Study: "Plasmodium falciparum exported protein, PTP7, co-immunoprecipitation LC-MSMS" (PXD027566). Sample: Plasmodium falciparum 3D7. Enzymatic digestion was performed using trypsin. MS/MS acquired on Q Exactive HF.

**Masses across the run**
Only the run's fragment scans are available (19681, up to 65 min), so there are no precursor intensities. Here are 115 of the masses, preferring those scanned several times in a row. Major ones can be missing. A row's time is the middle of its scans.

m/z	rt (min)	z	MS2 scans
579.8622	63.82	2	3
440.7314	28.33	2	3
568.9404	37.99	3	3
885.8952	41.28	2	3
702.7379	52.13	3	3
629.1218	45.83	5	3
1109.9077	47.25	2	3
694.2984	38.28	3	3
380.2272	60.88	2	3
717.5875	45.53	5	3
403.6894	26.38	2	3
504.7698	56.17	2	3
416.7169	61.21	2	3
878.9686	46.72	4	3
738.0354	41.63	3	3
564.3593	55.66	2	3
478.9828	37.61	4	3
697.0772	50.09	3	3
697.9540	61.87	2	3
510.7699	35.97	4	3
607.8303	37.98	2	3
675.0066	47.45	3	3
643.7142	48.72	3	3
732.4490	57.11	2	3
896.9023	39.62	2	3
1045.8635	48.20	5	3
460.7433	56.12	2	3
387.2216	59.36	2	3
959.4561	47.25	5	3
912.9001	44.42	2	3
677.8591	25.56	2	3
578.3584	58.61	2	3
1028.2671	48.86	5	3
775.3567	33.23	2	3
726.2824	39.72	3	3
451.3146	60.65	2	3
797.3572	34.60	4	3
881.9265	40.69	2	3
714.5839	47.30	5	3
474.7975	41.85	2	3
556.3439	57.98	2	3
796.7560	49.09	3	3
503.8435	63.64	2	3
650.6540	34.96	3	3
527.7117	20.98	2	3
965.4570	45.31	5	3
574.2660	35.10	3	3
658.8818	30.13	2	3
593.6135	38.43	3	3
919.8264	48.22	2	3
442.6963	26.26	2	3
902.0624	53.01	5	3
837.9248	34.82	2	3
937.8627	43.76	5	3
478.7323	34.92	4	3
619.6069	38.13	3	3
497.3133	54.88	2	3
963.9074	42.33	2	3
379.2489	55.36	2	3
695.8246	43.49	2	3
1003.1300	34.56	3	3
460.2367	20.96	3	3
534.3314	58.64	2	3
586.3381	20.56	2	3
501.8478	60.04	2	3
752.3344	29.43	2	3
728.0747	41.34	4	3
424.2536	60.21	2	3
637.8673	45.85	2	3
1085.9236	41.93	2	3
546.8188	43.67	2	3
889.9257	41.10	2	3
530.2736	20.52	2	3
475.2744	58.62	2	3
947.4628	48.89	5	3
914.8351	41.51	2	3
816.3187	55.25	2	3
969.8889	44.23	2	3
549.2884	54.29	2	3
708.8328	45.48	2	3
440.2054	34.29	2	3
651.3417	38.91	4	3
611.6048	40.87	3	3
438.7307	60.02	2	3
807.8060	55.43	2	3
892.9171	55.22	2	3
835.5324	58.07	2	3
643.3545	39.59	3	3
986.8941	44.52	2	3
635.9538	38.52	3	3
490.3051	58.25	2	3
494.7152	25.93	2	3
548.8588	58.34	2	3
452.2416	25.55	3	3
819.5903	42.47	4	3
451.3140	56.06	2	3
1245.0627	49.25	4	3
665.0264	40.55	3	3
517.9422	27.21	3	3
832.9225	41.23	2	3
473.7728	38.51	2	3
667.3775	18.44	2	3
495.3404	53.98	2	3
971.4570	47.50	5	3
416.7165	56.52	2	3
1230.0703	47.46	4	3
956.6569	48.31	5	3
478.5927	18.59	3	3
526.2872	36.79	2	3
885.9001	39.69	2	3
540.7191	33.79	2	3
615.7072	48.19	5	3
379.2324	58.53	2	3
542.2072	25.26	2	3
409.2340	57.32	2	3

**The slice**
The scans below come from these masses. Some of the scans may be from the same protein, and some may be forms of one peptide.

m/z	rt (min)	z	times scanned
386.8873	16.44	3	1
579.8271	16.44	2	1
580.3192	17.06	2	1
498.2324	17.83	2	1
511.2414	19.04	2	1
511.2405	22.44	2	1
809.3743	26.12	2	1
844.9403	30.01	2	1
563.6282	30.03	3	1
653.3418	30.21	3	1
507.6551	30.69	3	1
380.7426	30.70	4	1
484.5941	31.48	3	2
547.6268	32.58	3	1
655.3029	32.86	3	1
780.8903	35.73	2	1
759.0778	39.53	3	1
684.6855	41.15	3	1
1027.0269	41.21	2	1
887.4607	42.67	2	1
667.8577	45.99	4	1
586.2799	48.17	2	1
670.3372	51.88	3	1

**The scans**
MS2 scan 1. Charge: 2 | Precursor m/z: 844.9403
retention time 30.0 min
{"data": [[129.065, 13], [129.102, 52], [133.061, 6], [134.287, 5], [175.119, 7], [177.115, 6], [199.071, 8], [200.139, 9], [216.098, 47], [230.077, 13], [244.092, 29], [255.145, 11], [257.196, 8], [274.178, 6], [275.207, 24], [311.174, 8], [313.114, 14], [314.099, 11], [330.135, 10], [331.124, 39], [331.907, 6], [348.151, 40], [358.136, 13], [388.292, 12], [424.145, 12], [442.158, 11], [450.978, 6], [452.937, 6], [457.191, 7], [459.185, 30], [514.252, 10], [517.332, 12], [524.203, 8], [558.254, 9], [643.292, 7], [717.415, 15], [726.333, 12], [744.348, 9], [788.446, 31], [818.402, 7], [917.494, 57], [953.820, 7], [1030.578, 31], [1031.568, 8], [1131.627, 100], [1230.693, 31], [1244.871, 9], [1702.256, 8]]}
Candidate sequences:
1. TNDQVTIEAAEEIKK [99%]
What each peak is: 275.207 y2; 388.292 y3; 517.332 y4; 717.415 y6; 788.446 y7; 917.494 y8; 1030.578 y9; 1131.627 y10; 1230.693 y11; 216.098 b2; 331.124 b3; 459.185 b4; 558.254 b5; 129.102 y1-18; 257.196 y2-18; 199.071 b2-17; 313.114 b3-18; 314.099 b3-17; 442.158 b4-17; 230.077 internal ND; 244.092 internal DQ; 358.136 internal NDQ

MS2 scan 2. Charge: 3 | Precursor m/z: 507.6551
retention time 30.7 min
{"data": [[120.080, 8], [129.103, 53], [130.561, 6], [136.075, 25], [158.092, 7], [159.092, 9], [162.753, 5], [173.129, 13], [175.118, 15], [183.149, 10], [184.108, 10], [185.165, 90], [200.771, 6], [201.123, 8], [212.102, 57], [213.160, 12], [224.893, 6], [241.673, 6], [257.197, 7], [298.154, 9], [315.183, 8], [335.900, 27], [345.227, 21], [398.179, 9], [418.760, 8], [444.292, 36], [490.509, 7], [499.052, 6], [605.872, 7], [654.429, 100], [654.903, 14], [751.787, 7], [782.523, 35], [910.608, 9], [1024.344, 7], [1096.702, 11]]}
Candidate sequences:
1. LVPNWKKPIVIGR picked at isotope +1 [99%]
What each peak is: 175.118 y1; 345.227 y3; 444.292 y4; 654.429 y6; 782.523 y7; 910.608 y8; 1096.702 y9; 605.872 y10(2+); 213.160 b2; 158.092 y1-17; 185.165 a2; 184.108 internal PN-28; 212.102 internal PN; 257.197 internal KK; 315.183 internal WK; 398.179 internal PNW; 159.092 imm W

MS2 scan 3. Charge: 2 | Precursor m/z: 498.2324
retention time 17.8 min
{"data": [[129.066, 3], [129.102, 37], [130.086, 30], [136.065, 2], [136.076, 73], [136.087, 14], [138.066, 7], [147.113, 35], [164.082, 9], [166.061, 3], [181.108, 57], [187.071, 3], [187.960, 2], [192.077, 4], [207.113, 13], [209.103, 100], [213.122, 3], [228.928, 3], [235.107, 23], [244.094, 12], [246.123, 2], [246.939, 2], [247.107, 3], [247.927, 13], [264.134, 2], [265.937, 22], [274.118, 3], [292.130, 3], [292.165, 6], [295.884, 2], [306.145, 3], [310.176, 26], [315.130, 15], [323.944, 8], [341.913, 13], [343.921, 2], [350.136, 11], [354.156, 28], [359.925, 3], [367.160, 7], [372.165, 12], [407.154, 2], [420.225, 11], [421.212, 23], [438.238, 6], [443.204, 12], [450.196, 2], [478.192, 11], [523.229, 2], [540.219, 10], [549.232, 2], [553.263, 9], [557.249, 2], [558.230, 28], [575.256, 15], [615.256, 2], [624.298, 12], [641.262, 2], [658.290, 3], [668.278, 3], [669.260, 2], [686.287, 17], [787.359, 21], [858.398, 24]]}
Candidate sequences:
1. HAYADQYK [99%]
What each peak is: 147.113 y1; 310.176 y2; 438.238 y3; 553.263 y4; 624.298 y5; 787.359 y6; 858.398 y7; 209.103 b2; 372.165 b3; 443.204 b4; 558.230 b5; 686.287 b6; 129.102 y1-18; 130.086 y1-17; 292.165 y2-18; 420.225 y3-18; 421.212 y3-17; 354.156 b3-18; 540.219 b5-18; 668.278 b6-18; 669.260 b6-17; 181.108 a2; 658.290 a6; 187.071 internal AD; 207.113 internal AY-28; 235.107 internal AY; 244.094 internal DQ; 264.134 internal QY-28; 292.130 internal QY; 306.145 internal AYA; 315.130 internal ADQ; 350.136 internal YAD; 407.154 internal DQY; 478.192 internal YADQ; 136.076 imm Y

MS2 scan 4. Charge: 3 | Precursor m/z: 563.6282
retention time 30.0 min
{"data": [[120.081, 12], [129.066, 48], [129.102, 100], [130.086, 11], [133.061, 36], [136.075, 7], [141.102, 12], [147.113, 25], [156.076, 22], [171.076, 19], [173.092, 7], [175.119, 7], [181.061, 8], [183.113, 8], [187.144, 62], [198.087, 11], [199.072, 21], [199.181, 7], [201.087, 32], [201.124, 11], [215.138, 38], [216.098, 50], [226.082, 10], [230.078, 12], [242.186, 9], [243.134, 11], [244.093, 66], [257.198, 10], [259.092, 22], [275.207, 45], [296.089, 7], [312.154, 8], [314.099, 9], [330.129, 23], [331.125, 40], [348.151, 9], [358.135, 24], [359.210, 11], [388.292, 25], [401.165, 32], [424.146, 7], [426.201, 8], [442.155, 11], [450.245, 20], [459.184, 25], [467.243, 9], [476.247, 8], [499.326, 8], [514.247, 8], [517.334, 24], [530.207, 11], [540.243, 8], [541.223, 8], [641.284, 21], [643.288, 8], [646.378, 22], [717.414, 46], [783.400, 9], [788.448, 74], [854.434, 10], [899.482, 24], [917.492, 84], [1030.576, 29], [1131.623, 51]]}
The same neutral mass as scan 1, in a different charge state and at about the same time. The peaks in common include that scan's y2, y3, y4, y6, y7, y8, y9 and y10.
Candidate sequences:
1. TNDQVTIEAAEEIKK [99%]
What each peak is: 147.113 y1; 275.207 y2; 388.292 y3; 517.334 y4; 646.378 y5; 717.414 y6; 359.210 y6(2+); 788.448 y7; 917.492 y8; 1030.576 y9; 1131.623 y10; 216.098 b2; 331.125 b3; 459.184 b4; 129.102 y1-18; 130.086 y1-17; 257.198 y2-18; 499.326 y4-18; 899.482 y8-18; 450.245 y8-18(2+); 198.087 b2-18; 199.072 b2-17; 314.099 b3-17; 442.155 b4-17; 540.243 b5-18; 541.223 b5-17; 641.284 b6-18; 173.092 internal EA-28; 183.113 internal VT-18; 187.144 internal TI-28; 201.087 internal EA; 201.124 internal VT; 215.138 internal TI; 230.078 internal ND; 242.186 internal IK; 243.134 internal IE; 244.093 internal DQ; 259.092 internal EE; 330.129 internal AEE; 358.135 internal NDQ; 401.165 internal EAAE

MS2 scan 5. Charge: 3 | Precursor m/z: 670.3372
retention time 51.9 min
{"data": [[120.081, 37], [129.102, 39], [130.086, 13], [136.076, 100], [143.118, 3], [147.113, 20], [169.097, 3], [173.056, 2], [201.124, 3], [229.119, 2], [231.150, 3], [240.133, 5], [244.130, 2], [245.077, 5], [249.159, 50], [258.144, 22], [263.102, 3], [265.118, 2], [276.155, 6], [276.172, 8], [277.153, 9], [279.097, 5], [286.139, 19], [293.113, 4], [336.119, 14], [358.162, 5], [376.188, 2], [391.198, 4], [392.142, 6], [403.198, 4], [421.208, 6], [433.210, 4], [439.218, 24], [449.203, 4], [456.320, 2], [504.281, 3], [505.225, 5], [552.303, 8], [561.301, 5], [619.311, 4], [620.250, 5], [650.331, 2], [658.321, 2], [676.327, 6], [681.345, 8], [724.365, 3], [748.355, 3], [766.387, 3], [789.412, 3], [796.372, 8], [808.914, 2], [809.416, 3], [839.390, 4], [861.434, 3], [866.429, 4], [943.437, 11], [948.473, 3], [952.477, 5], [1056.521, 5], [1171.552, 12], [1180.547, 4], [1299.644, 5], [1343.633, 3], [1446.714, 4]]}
Candidate sequences:
1. IYDGLFKDIFDEIYEK picked at isotope +1 [99%]
What each peak is: 147.113 y1; 276.155 y2; 439.218 y3; 552.303 y4; 681.345 y5; 796.372 y6; 943.437 y7; 1056.521 y8; 1171.552 y9; 1299.644 y10; 650.331 y10(2+); 1446.714 y11; 808.914 y13(2+); 866.429 y14(2+); 277.153 b2; 449.203 b4; 952.477 b8; 129.102 y1-18; 130.086 y1-17; 258.144 y2-18; 421.208 y3-18; 249.159 a2; 173.056 internal DG; 201.124 internal DI-28; 229.119 internal DI; 244.130 internal KD; 245.077 internal DE; 263.102 internal FD; 265.118 internal YE-28; 276.172 internal FK; 279.097 internal YD; 286.139 internal DGL; 293.113 internal YE; 336.119 internal YDG; 358.162 internal DEI; 376.188 internal DIF; 391.198 internal FKD; 392.142 internal FDE; 433.210 internal DGLF; 504.281 internal LFKD; 505.225 internal IFDE; 120.081 imm F; 136.076 imm Y; 809.416 y13(2+) iso1

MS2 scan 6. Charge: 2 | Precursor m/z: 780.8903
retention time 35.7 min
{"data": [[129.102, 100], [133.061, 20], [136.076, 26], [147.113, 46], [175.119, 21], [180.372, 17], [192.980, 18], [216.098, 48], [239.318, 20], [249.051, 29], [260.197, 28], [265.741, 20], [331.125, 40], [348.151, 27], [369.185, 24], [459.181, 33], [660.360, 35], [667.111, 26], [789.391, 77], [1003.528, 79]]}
Compared with scan 4, this peptide measures about 128.10 Da lighter. Shared peaks include that scan's b2, b3, b4 and y1. Shifted by that mass: that scan's y3 to 260.197 (y2 here), y7 to 660.360 (y6 here), y8 to 789.391 (y7 here), y10 to 1003.528 (y9 here).
Candidate sequences:
1. TNDQVTIEAAEEIK [99%]
What each peak is: 147.113 y1; 260.197 y2; 660.360 y6; 789.391 y7; 1003.528 y9; 216.098 b2; 331.125 b3; 459.181 b4; 129.102 y1-18

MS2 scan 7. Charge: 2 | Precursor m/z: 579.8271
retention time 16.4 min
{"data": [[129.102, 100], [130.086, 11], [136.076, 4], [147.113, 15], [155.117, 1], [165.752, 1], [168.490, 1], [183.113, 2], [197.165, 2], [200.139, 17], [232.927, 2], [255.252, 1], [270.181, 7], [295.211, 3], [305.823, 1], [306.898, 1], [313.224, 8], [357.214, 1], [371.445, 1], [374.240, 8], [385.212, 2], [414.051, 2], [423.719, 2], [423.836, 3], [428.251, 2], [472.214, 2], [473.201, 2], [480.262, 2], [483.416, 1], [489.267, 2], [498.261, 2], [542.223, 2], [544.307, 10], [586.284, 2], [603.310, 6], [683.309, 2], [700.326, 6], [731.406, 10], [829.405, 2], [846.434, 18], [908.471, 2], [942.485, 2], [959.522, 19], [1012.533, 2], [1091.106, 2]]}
Candidate sequences:
1. AKLDKNDNLK [99%]
What each peak is: 147.113 y1; 374.240 y3; 489.267 y4; 603.310 y5; 731.406 y6; 846.434 y7; 423.719 y7(2+); 959.522 y8; 480.262 y8(2+); 544.307 y9(2+); 200.139 b2; 313.224 b3; 428.251 b4; 1012.533 b9; 129.102 y1-18; 130.086 y1-17; 357.214 y3-17; 586.284 y5-17; 829.405 y7-17; 942.485 y8-17; 183.113 b2-17; 295.211 b3-18; 498.261 b9-17(2+); 472.214 internal KNDN; 473.201 internal DKND

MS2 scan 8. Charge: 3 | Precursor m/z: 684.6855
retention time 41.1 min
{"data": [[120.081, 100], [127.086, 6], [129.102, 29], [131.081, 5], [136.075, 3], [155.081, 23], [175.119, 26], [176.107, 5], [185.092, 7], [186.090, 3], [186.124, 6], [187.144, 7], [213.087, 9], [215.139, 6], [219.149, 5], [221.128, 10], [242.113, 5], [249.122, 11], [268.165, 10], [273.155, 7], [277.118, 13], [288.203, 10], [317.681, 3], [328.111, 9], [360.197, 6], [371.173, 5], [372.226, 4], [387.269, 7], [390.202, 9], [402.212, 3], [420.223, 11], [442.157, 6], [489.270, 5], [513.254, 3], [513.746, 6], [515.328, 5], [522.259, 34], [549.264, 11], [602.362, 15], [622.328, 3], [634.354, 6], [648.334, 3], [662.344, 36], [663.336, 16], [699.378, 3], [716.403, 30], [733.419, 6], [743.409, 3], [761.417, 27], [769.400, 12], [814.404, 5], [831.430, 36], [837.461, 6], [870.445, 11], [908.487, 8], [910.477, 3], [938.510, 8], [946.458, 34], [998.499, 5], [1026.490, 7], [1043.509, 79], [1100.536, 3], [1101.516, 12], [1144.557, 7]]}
Candidate sequences:
1. SGKFEIVFTPDDNSQVLR [99%]
What each peak is: 175.119 y1; 288.203 y2; 387.269 y3; 515.328 y4; 602.362 y5; 716.403 y6; 831.430 y7; 946.458 y8; 1043.509 y9; 522.259 y9(2+); 1144.557 y10; 273.155 b3; 420.223 b4; 549.264 b5; 662.344 b6; 761.417 b7; 908.487 b8; 699.378 y6-17; 814.404 y7-17; 1026.490 y9-17; 513.254 y9-18(2+); 513.746 y9-17(2+); 402.212 b4-18; 743.409 b7-18; 634.354 a6; 733.419 a7; 185.092 internal PD-28; 186.124 internal GK; 213.087 internal PD; 221.128 internal FT-28; 249.122 internal FT; 277.118 internal FE; 328.111 internal PDD; 390.202 internal FEI; 442.157 internal PDDN; 489.270 internal FEIV; 120.081 imm F

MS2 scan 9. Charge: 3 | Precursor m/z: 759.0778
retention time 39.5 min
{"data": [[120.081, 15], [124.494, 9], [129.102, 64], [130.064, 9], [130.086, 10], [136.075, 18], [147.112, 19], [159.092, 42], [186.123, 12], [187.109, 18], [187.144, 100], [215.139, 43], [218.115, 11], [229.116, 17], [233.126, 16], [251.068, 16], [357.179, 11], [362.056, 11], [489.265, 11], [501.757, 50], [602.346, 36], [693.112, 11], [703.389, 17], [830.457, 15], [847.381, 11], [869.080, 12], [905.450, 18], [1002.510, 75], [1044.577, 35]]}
Candidate sequences:
1. TLTGKTITLDVEPSDTIENVK picked at isotope +1 [90%]
What each peak is: 147.112 y1; 489.265 y4; 703.389 y6; 905.450 y8; 1002.510 y9; 501.757 y9(2+); 215.139 b2; 602.346 b6; 1044.577 b10; 129.102 y1-18; 130.086 y1-17; 187.144 a2; 186.123 internal GK; 229.116 internal LD

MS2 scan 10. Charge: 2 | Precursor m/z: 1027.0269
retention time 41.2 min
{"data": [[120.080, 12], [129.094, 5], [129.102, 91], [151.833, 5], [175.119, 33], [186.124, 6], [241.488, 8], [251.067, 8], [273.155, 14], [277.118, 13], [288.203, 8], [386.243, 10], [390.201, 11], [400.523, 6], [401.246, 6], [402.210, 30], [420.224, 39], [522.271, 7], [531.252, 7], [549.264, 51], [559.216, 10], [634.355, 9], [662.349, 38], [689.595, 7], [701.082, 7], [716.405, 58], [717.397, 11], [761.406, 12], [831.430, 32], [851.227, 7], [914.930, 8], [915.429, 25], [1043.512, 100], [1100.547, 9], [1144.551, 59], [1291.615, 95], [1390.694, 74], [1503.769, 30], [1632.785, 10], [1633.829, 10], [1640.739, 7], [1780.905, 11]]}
Candidate sequences:
1. SGKFEIVFTPDDNSQVLR picked at isotope +1 [99%]
What each peak is: 175.119 y1; 288.203 y2; 716.405 y6; 831.430 y7; 1043.512 y9; 1144.551 y10; 1291.615 y11; 1390.694 y12; 1503.769 y13; 273.155 b3; 420.224 b4; 549.264 b5; 662.349 b6; 402.210 b4-18; 531.252 b5-18; 634.355 a6; 186.124 internal GK; 277.118 internal FE; 390.201 internal FEI; 120.080 imm F

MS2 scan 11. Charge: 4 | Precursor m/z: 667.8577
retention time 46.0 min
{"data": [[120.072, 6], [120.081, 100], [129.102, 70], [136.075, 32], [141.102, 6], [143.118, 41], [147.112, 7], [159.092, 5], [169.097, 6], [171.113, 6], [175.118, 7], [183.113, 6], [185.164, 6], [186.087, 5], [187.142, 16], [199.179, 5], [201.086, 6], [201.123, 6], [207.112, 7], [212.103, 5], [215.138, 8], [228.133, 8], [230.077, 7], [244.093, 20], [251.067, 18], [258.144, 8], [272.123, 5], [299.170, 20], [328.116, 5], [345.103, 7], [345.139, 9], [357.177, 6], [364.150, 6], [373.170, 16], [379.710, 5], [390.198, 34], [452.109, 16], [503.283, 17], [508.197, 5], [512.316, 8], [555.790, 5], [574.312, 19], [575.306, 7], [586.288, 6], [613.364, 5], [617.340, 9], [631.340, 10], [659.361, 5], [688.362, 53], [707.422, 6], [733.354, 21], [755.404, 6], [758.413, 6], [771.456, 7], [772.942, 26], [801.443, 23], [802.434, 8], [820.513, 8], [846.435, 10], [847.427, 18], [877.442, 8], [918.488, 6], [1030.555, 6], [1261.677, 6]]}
Candidate sequences:
1. GIKNVTEKDYIFTQDLINAINEK picked at isotope +2 [98%]
What each peak is: 147.112 y1; 390.198 y3; 503.283 y4; 574.312 y5; 688.362 y6; 801.443 y7; 171.113 b2; 512.316 b5; 613.364 b6; 1261.677 b11; 631.340 b11(2+); 755.404 b13(2+); 129.102 y1-18; 258.144 y2-18; 373.170 y3-17; 141.102 b3-18(2+); 143.118 a2; 183.113 internal VT-18; 186.087 internal NA; 201.123 internal VT; 228.133 internal IN; 244.093 internal QD; 299.170 internal INA; 345.139 internal TQD; 357.177 internal QDL; 120.081 imm F; 136.075 imm Y

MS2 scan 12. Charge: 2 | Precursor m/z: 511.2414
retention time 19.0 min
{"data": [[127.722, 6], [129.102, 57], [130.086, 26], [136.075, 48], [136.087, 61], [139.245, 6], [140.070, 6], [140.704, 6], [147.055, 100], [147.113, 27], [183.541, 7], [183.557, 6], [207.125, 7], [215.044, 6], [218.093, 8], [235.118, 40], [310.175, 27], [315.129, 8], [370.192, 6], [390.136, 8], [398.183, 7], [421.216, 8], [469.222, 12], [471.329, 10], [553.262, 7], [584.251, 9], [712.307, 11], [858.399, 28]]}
Relative to scan 3, this peptide measures about 26.02 Da heavier. Recurring here: that scan's y1, y2, y4 and y7. Moved by the same mass: scan 3's b2 to 235.118, b3 to 398.183, b4 to 469.222, b5 to 584.251, b6 to 712.307.
Candidate sequences:
1. (+26.02)-HAYADQYK [85%]
What each peak is: 147.113 y1; 310.175 y2; 553.262 y4; 858.399 y7; 235.118 b2; 398.183 b3; 469.222 b4; 584.251 b5; 712.307 b6; 129.102 y1-18; 130.086 y1-17; 136.087 a1; 207.125 a2; 370.192 a3; 315.129 internal ADQ; 136.075 imm Y

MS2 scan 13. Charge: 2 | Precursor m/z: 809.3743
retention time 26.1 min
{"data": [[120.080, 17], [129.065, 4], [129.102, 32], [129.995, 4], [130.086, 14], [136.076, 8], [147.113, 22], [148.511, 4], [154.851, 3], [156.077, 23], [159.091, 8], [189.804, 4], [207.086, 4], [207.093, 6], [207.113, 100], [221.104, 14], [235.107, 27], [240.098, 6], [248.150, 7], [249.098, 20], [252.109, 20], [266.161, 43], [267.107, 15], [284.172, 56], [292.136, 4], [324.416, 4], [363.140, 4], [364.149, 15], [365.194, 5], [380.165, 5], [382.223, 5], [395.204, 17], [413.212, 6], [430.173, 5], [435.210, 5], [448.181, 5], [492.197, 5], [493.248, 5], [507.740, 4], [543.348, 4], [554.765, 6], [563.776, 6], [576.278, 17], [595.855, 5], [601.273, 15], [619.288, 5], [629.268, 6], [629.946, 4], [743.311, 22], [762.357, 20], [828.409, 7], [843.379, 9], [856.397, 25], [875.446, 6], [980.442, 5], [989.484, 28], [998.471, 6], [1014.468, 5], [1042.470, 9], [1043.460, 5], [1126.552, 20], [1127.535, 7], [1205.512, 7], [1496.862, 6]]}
Candidate sequences:
1. SFEQHNLWYEHK [99%]
What each peak is: 147.113 y1; 284.172 y2; 413.212 y3; 576.278 y4; 762.357 y5; 875.446 y6; 989.484 y7; 1126.552 y8; 563.776 y8(2+); 235.107 b2; 364.149 b3; 629.268 b5; 743.311 b6; 856.397 b7; 1042.470 b8; 129.102 y1-18; 130.086 y1-17; 266.161 y2-18; 395.204 y3-18; 554.765 y8-18(2+); 619.288 y9-17(2+); 207.113 a2; 601.273 a5; 249.098 internal EH-18; 252.109 internal HN; 267.107 internal EH; 365.194 internal HNL; 380.165 internal QHN; 430.173 internal YEH; 493.248 internal QHNL; 120.080 imm F; 136.076 imm Y; 159.091 imm W

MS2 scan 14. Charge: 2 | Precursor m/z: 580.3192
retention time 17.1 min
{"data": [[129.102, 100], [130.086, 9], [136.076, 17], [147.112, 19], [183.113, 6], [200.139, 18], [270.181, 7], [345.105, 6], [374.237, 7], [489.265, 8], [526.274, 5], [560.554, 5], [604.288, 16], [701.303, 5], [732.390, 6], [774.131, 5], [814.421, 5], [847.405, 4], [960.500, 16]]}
Relative to scan 7, the neutral mass is about 0.98 Da heavier. The peaks in common include scan 7's b2, y1, y3 and y4. Shifted by that mass: that scan's y5 to 604.288, y6 to 732.390, y7 to 847.405, y8 to 960.500.
Candidate sequences:
1. AKLDKN(+0.98)DNLK [98%]
What each peak is: 147.112 y1; 374.237 y3; 489.265 y4; 604.288 y5; 732.390 y6; 847.405 y7; 960.500 y8; 200.139 b2; 129.102 y1-18; 130.086 y1-17; 183.113 b2-17; 345.105 internal N(+0.98)DN

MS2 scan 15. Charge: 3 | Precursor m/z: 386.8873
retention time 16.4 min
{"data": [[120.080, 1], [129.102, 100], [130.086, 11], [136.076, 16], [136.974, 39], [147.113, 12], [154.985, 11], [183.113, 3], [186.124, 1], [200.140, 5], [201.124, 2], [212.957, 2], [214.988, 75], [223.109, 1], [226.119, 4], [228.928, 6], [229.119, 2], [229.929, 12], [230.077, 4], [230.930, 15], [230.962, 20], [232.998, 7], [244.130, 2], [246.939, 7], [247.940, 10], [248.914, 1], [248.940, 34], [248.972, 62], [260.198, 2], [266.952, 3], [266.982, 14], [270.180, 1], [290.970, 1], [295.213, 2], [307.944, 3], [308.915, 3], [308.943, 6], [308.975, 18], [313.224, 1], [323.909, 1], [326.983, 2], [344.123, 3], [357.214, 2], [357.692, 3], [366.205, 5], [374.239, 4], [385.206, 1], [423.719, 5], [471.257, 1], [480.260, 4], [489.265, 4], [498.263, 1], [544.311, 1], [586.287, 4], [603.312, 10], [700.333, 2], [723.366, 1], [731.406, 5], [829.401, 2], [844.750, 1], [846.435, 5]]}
Same neutral mass as scan 7, in a different charge state and at about the same time. The peaks in common include that scan's y3, y4, y5, y6, y7, y7(2+), y8(2+) and y9(2+).
Candidate sequences:
1. AKLDKNDNLK [99%]
What each peak is: 147.113 y1; 260.198 y2; 374.239 y3; 489.265 y4; 603.312 y5; 731.406 y6; 366.205 y6(2+); 846.435 y7; 423.719 y7(2+); 480.260 y8(2+); 544.311 y9(2+); 200.140 b2; 313.224 b3; 129.102 y1-18; 130.086 y1-17; 357.214 y3-17; 471.257 y4-18; 586.287 y5-17; 357.692 y6-17(2+); 829.401 y7-17; 183.113 b2-17; 295.213 b3-18; 498.263 b9-17(2+)

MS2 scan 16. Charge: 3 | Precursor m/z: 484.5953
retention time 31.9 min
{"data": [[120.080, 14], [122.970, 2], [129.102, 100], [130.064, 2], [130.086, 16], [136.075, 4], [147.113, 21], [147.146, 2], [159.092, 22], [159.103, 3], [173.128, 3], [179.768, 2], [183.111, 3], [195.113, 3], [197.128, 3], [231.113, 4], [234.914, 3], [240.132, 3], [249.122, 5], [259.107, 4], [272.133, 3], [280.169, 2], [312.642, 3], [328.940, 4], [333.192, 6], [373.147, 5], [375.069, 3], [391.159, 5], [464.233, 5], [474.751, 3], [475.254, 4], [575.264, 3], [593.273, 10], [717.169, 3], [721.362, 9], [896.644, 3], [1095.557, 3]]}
Candidate sequences:
1. VKEFNLKEMWK [99%]
What each peak is: 147.113 y1; 333.192 y2; 464.233 y3; 593.273 y4; 721.362 y5; 474.751 y7(2+); 1095.557 y8; 129.102 y1-18; 130.086 y1-17; 575.264 y4-18; 391.159 internal EFN; 120.080 imm F; 159.092 imm W; 475.254 y7(2+) iso1

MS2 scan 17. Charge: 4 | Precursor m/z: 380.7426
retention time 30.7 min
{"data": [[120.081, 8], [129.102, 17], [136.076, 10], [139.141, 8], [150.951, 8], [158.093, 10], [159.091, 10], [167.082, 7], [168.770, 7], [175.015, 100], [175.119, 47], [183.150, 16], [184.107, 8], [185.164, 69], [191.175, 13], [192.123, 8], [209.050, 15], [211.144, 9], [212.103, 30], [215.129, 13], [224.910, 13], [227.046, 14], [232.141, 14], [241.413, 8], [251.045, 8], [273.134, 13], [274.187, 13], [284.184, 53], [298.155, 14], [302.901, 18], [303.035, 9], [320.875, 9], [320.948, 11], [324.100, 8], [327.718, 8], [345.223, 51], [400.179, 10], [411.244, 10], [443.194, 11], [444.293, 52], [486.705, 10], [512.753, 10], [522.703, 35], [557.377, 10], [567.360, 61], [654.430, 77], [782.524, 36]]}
Candidate sequences:
1. LVPNWKKPIVIGR [99%]
What each peak is: 175.119 y1; 232.141 y2; 345.223 y3; 444.293 y4; 557.377 y5; 654.430 y6; 327.718 y6(2+); 782.524 y7; 158.093 y1-17; 185.164 a2; 159.091 imm W

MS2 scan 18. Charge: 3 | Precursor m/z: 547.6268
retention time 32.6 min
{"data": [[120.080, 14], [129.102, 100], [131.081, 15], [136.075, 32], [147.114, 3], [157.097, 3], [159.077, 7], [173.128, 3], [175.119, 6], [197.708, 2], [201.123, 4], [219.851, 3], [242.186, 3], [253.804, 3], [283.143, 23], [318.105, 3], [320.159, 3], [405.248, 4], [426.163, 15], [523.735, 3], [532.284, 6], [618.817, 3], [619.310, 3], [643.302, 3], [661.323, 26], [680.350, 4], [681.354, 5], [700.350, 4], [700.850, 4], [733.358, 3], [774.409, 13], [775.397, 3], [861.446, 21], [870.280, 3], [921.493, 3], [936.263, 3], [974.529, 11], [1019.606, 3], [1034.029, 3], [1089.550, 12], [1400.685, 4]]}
Candidate sequences:
1. IKYFDLSIENRDK [99%]
What each peak is: 147.114 y1; 532.284 y4; 661.323 y5; 774.409 y6; 861.446 y7; 974.529 y8; 1089.550 y9; 618.817 y10(2+); 700.350 y11(2+); 242.186 b2; 405.248 b3; 129.102 y1-18; 681.354 b11-18(2+); 426.163 internal YFD; 120.080 imm F; 136.075 imm Y; 700.850 y11(2+) iso1

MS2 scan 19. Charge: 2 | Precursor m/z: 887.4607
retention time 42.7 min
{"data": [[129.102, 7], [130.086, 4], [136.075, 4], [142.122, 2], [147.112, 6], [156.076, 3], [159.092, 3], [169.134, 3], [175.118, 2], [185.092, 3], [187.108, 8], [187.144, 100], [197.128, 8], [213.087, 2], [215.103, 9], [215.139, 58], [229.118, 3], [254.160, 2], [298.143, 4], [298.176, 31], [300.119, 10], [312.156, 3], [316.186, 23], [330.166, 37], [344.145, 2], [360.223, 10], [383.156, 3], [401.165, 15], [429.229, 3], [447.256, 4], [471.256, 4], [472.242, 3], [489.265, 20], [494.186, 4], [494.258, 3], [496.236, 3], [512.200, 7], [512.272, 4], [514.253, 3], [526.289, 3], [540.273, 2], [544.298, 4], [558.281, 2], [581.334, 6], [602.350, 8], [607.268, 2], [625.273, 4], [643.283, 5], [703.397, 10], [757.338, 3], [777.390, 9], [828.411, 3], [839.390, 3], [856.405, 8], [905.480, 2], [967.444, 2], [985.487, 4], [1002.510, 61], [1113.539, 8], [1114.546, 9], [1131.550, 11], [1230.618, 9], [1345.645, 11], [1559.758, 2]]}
Candidate sequences:
1. TITLDVEPSDTIENVK [99%]
What each peak is: 147.112 y1; 360.223 y3; 489.265 y4; 602.350 y5; 703.397 y6; 1002.510 y9; 1131.550 y10; 1230.618 y11; 1345.645 y12; 215.139 b2; 316.186 b3; 544.298 b5; 129.102 y1-18; 130.086 y1-17; 471.256 y4-18; 472.242 y4-17; 985.487 y9-17; 1113.539 y10-18; 197.128 b2-18; 298.176 b3-18; 526.289 b5-18; 187.144 a2; 185.092 internal PS; 187.108 internal DV-28; 215.103 internal DV; 229.118 internal LD; 300.119 internal PSD; 312.156 internal TLD-18; 330.166 internal TLD; 344.145 internal DVE; 401.165 internal PSDT; 514.253 internal PSDTI; 1114.546 y10-18 iso1

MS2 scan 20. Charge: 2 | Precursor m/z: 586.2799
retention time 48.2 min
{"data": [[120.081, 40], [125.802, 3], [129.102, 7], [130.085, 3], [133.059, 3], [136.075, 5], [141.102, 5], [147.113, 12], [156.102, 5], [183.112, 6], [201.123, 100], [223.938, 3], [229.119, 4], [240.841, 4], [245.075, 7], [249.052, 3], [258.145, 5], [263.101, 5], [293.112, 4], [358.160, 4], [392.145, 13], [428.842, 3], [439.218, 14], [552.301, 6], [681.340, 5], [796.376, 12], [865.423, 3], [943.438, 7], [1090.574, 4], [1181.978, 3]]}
Candidate sequences:
1. DIFDEIYEK [99%]
What each peak is: 147.113 y1; 439.218 y3; 552.301 y4; 681.340 y5; 796.376 y6; 943.438 y7; 229.119 b2; 129.102 y1-18; 130.085 y1-17; 258.145 y2-18; 201.123 a2; 245.075 internal DE; 263.101 internal FD; 293.112 internal YE; 358.160 internal DEI; 392.145 internal FDE; 120.081 imm F; 136.075 imm Y

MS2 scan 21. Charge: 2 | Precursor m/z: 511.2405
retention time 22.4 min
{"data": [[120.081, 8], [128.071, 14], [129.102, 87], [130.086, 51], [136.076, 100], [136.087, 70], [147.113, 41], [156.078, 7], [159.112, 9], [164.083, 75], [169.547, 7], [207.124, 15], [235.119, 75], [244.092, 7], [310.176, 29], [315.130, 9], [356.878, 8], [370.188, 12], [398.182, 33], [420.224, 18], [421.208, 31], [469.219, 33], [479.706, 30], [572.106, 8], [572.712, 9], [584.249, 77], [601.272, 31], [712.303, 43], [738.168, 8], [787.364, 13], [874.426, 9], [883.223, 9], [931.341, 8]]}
Same precursor as scan 12, but 3 min later. Recurring here: scan 12's b2, b3, b4, b5, b6, y1 and y2.
Candidate sequences:
1. (+26.02)-HAYADQYK [90%]
What each peak is: 147.113 y1; 310.176 y2; 787.364 y6; 164.083 b1; 235.119 b2; 398.182 b3; 469.219 b4; 584.249 b5; 712.303 b6; 129.102 y1-18; 130.086 y1-17; 420.224 y3-18; 421.208 y3-17; 136.087 a1; 207.124 a2; 370.188 a3; 244.092 internal DQ; 315.130 internal ADQ; 136.076 imm Y

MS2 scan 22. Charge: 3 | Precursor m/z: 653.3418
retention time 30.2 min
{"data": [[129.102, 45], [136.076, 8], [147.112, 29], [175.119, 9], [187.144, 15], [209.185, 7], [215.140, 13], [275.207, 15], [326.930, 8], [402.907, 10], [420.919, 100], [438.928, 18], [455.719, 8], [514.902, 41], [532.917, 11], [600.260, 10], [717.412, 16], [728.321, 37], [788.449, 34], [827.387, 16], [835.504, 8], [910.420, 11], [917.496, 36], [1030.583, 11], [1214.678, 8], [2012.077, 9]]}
Relative to scan 1, this peptide measures about 269.14 Da heavier. The peaks in common include scan 1's y2, y6, y7, y8 and y9. Moved by the same mass: scan 1's b3 to 600.260 (b5 here), b4 to 728.321 (b6 here), b5 to 827.387 (b7 here).
Candidate sequences:
1. (+26.02)-DKTNDQVTIEAAEEIKK [85%]
What each peak is: 147.112 y1; 275.207 y2; 717.412 y6; 788.449 y7; 917.496 y8; 1030.583 y9; 600.260 b5; 728.321 b6; 827.387 b7; 129.102 y1-18; 910.420 b8-18; 455.719 b8-18(2+); 187.144 internal TI-28; 215.140 internal TI

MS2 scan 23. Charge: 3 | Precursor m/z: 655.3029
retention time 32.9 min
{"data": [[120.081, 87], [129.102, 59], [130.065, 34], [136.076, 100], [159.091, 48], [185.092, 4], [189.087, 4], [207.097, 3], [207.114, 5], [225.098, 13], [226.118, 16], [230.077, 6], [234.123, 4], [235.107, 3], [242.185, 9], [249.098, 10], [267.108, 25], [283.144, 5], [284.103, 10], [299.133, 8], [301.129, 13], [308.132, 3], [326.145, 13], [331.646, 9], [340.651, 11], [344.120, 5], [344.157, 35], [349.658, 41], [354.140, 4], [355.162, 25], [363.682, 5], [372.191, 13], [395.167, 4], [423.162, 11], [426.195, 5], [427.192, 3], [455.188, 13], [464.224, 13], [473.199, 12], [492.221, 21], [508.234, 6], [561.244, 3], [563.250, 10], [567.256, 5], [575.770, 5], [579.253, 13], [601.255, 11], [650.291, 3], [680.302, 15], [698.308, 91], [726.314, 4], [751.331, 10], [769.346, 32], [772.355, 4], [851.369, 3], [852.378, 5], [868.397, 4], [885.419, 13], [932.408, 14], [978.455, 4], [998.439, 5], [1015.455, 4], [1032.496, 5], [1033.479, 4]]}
Candidate sequences:
1. LKNDNWNFYAPQEHST [99%]
What each peak is: 207.097 y2; 344.157 y3; 473.199 y4; 601.255 y5; 301.129 y5(2+); 698.308 y6; 349.658 y6(2+); 769.346 y7; 932.408 y8; 242.185 b2; 885.419 b7; 1032.496 b8; 189.087 y2-18; 326.145 y3-18; 455.188 y4-18; 680.302 y6-18; 340.651 y6-18(2+); 751.331 y7-18; 868.397 b7-17; 1015.455 b8-17; 508.234 b8-17(2+); 207.114 internal YA-28; 225.098 internal HS; 226.118 internal PQ; 230.077 internal ND; 235.107 internal YA; 249.098 internal EH-18; 267.108 internal EH; 344.120 internal NDN; 354.140 internal EHS; 355.162 internal PQE; 395.167 internal QEH; 426.195 internal APQE; 492.221 internal PQEH; 579.253 internal PQEHS; 120.081 imm F; 136.076 imm Y; 159.091 imm W

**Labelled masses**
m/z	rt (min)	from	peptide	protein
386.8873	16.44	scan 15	AKLDKNDNLK	Isocitrate dehydrogenase [NADP] (Q8I6T2)
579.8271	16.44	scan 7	AKLDKNDNLK	Isocitrate dehydrogenase [NADP] (Q8I6T2)
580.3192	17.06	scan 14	AKLDKN(+0.98)DNLK	Isocitrate dehydrogenase [NADP] (Q8I6T2)
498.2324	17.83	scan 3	HAYADQYK	Isocitrate dehydrogenase [NADP] (Q8I6T2)
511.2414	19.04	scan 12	(+26.02)-HAYADQYK	Isocitrate dehydrogenase [NADP] (Q8I6T2)
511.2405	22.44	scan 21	(+26.02)-HAYADQYK	Isocitrate dehydrogenase [NADP] (Q8I6T2)
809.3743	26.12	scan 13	SFEQHNLWYEHK	Isocitrate dehydrogenase [NADP] (Q8I6T2)
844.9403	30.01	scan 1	TNDQVTIEAAEEIKK	Isocitrate dehydrogenase [NADP] (Q8I6T2)
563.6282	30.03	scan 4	TNDQVTIEAAEEIKK	Isocitrate dehydrogenase [NADP] (Q8I6T2)
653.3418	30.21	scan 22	(+26.02)-DKTNDQVTIEAAEEIKK	Isocitrate dehydrogenase [NADP] (Q8I6T2)
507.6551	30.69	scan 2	LVPNWKKPIVIGR picked at isotope +1	Isocitrate dehydrogenase [NADP] (Q8I6T2)
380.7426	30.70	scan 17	LVPNWKKPIVIGR	Isocitrate dehydrogenase [NADP] (Q8I6T2)
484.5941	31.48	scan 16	VKEFNLKEMWK	Isocitrate dehydrogenase [NADP] (Q8I6T2)
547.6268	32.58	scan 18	IKYFDLSIENRDK	Isocitrate dehydrogenase [NADP] (Q8I6T2)
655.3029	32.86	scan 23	LKNDNWNFYAPQEHST	Isocitrate dehydrogenase [NADP] (Q8I6T2)
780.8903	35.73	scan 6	TNDQVTIEAAEEIK	Isocitrate dehydrogenase [NADP] (Q8I6T2)
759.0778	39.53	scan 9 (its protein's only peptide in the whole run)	TLTGKTITLDVEPSDTIENVK picked at isotope +1	Polyubiquitin (Q7KQK2) (rests on one peptide)
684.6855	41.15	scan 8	SGKFEIVFTPDDNSQVLR	Isocitrate dehydrogenase [NADP] (Q8I6T2)
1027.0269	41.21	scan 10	SGKFEIVFTPDDNSQVLR picked at isotope +1	Isocitrate dehydrogenase [NADP] (Q8I6T2)
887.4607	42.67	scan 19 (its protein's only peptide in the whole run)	TITLDVEPSDTIENVK	Polyubiquitin (Q7KQK2) (rests on one peptide)
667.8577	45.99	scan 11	GIKNVTEKDYIFTQDLINAINEK picked at isotope +2	Isocitrate dehydrogenase [NADP] (Q8I6T2)
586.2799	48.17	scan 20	DIFDEIYEK	Isocitrate dehydrogenase [NADP] (Q8I6T2)
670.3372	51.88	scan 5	IYDGLFKDIFDEIYEK picked at isotope +1	Isocitrate dehydrogenase [NADP] (Q8I6T2)

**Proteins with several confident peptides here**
- Scans 1, 2, 3, 4, 5, 6, 7, 8, 10, 11, 12, 13, 14, 15, 16, 17, 18, 20, 21, 22 and 23: 14 peptides of Isocitrate dehydrogenase [NADP] (PF3D7_1345700, Q8I6T2). These scans cover residues 68-95, 112-122, 149-169, 178-195, 246-261, 266-277, 372-381, 410-432 and 453-468 of its 468 residues.
- Scans 9 and 19: 2 peptides of Polyubiquitin (PF3D7_1211800, Q7KQK2). These scans cover residues 7-27 of its 381 residues.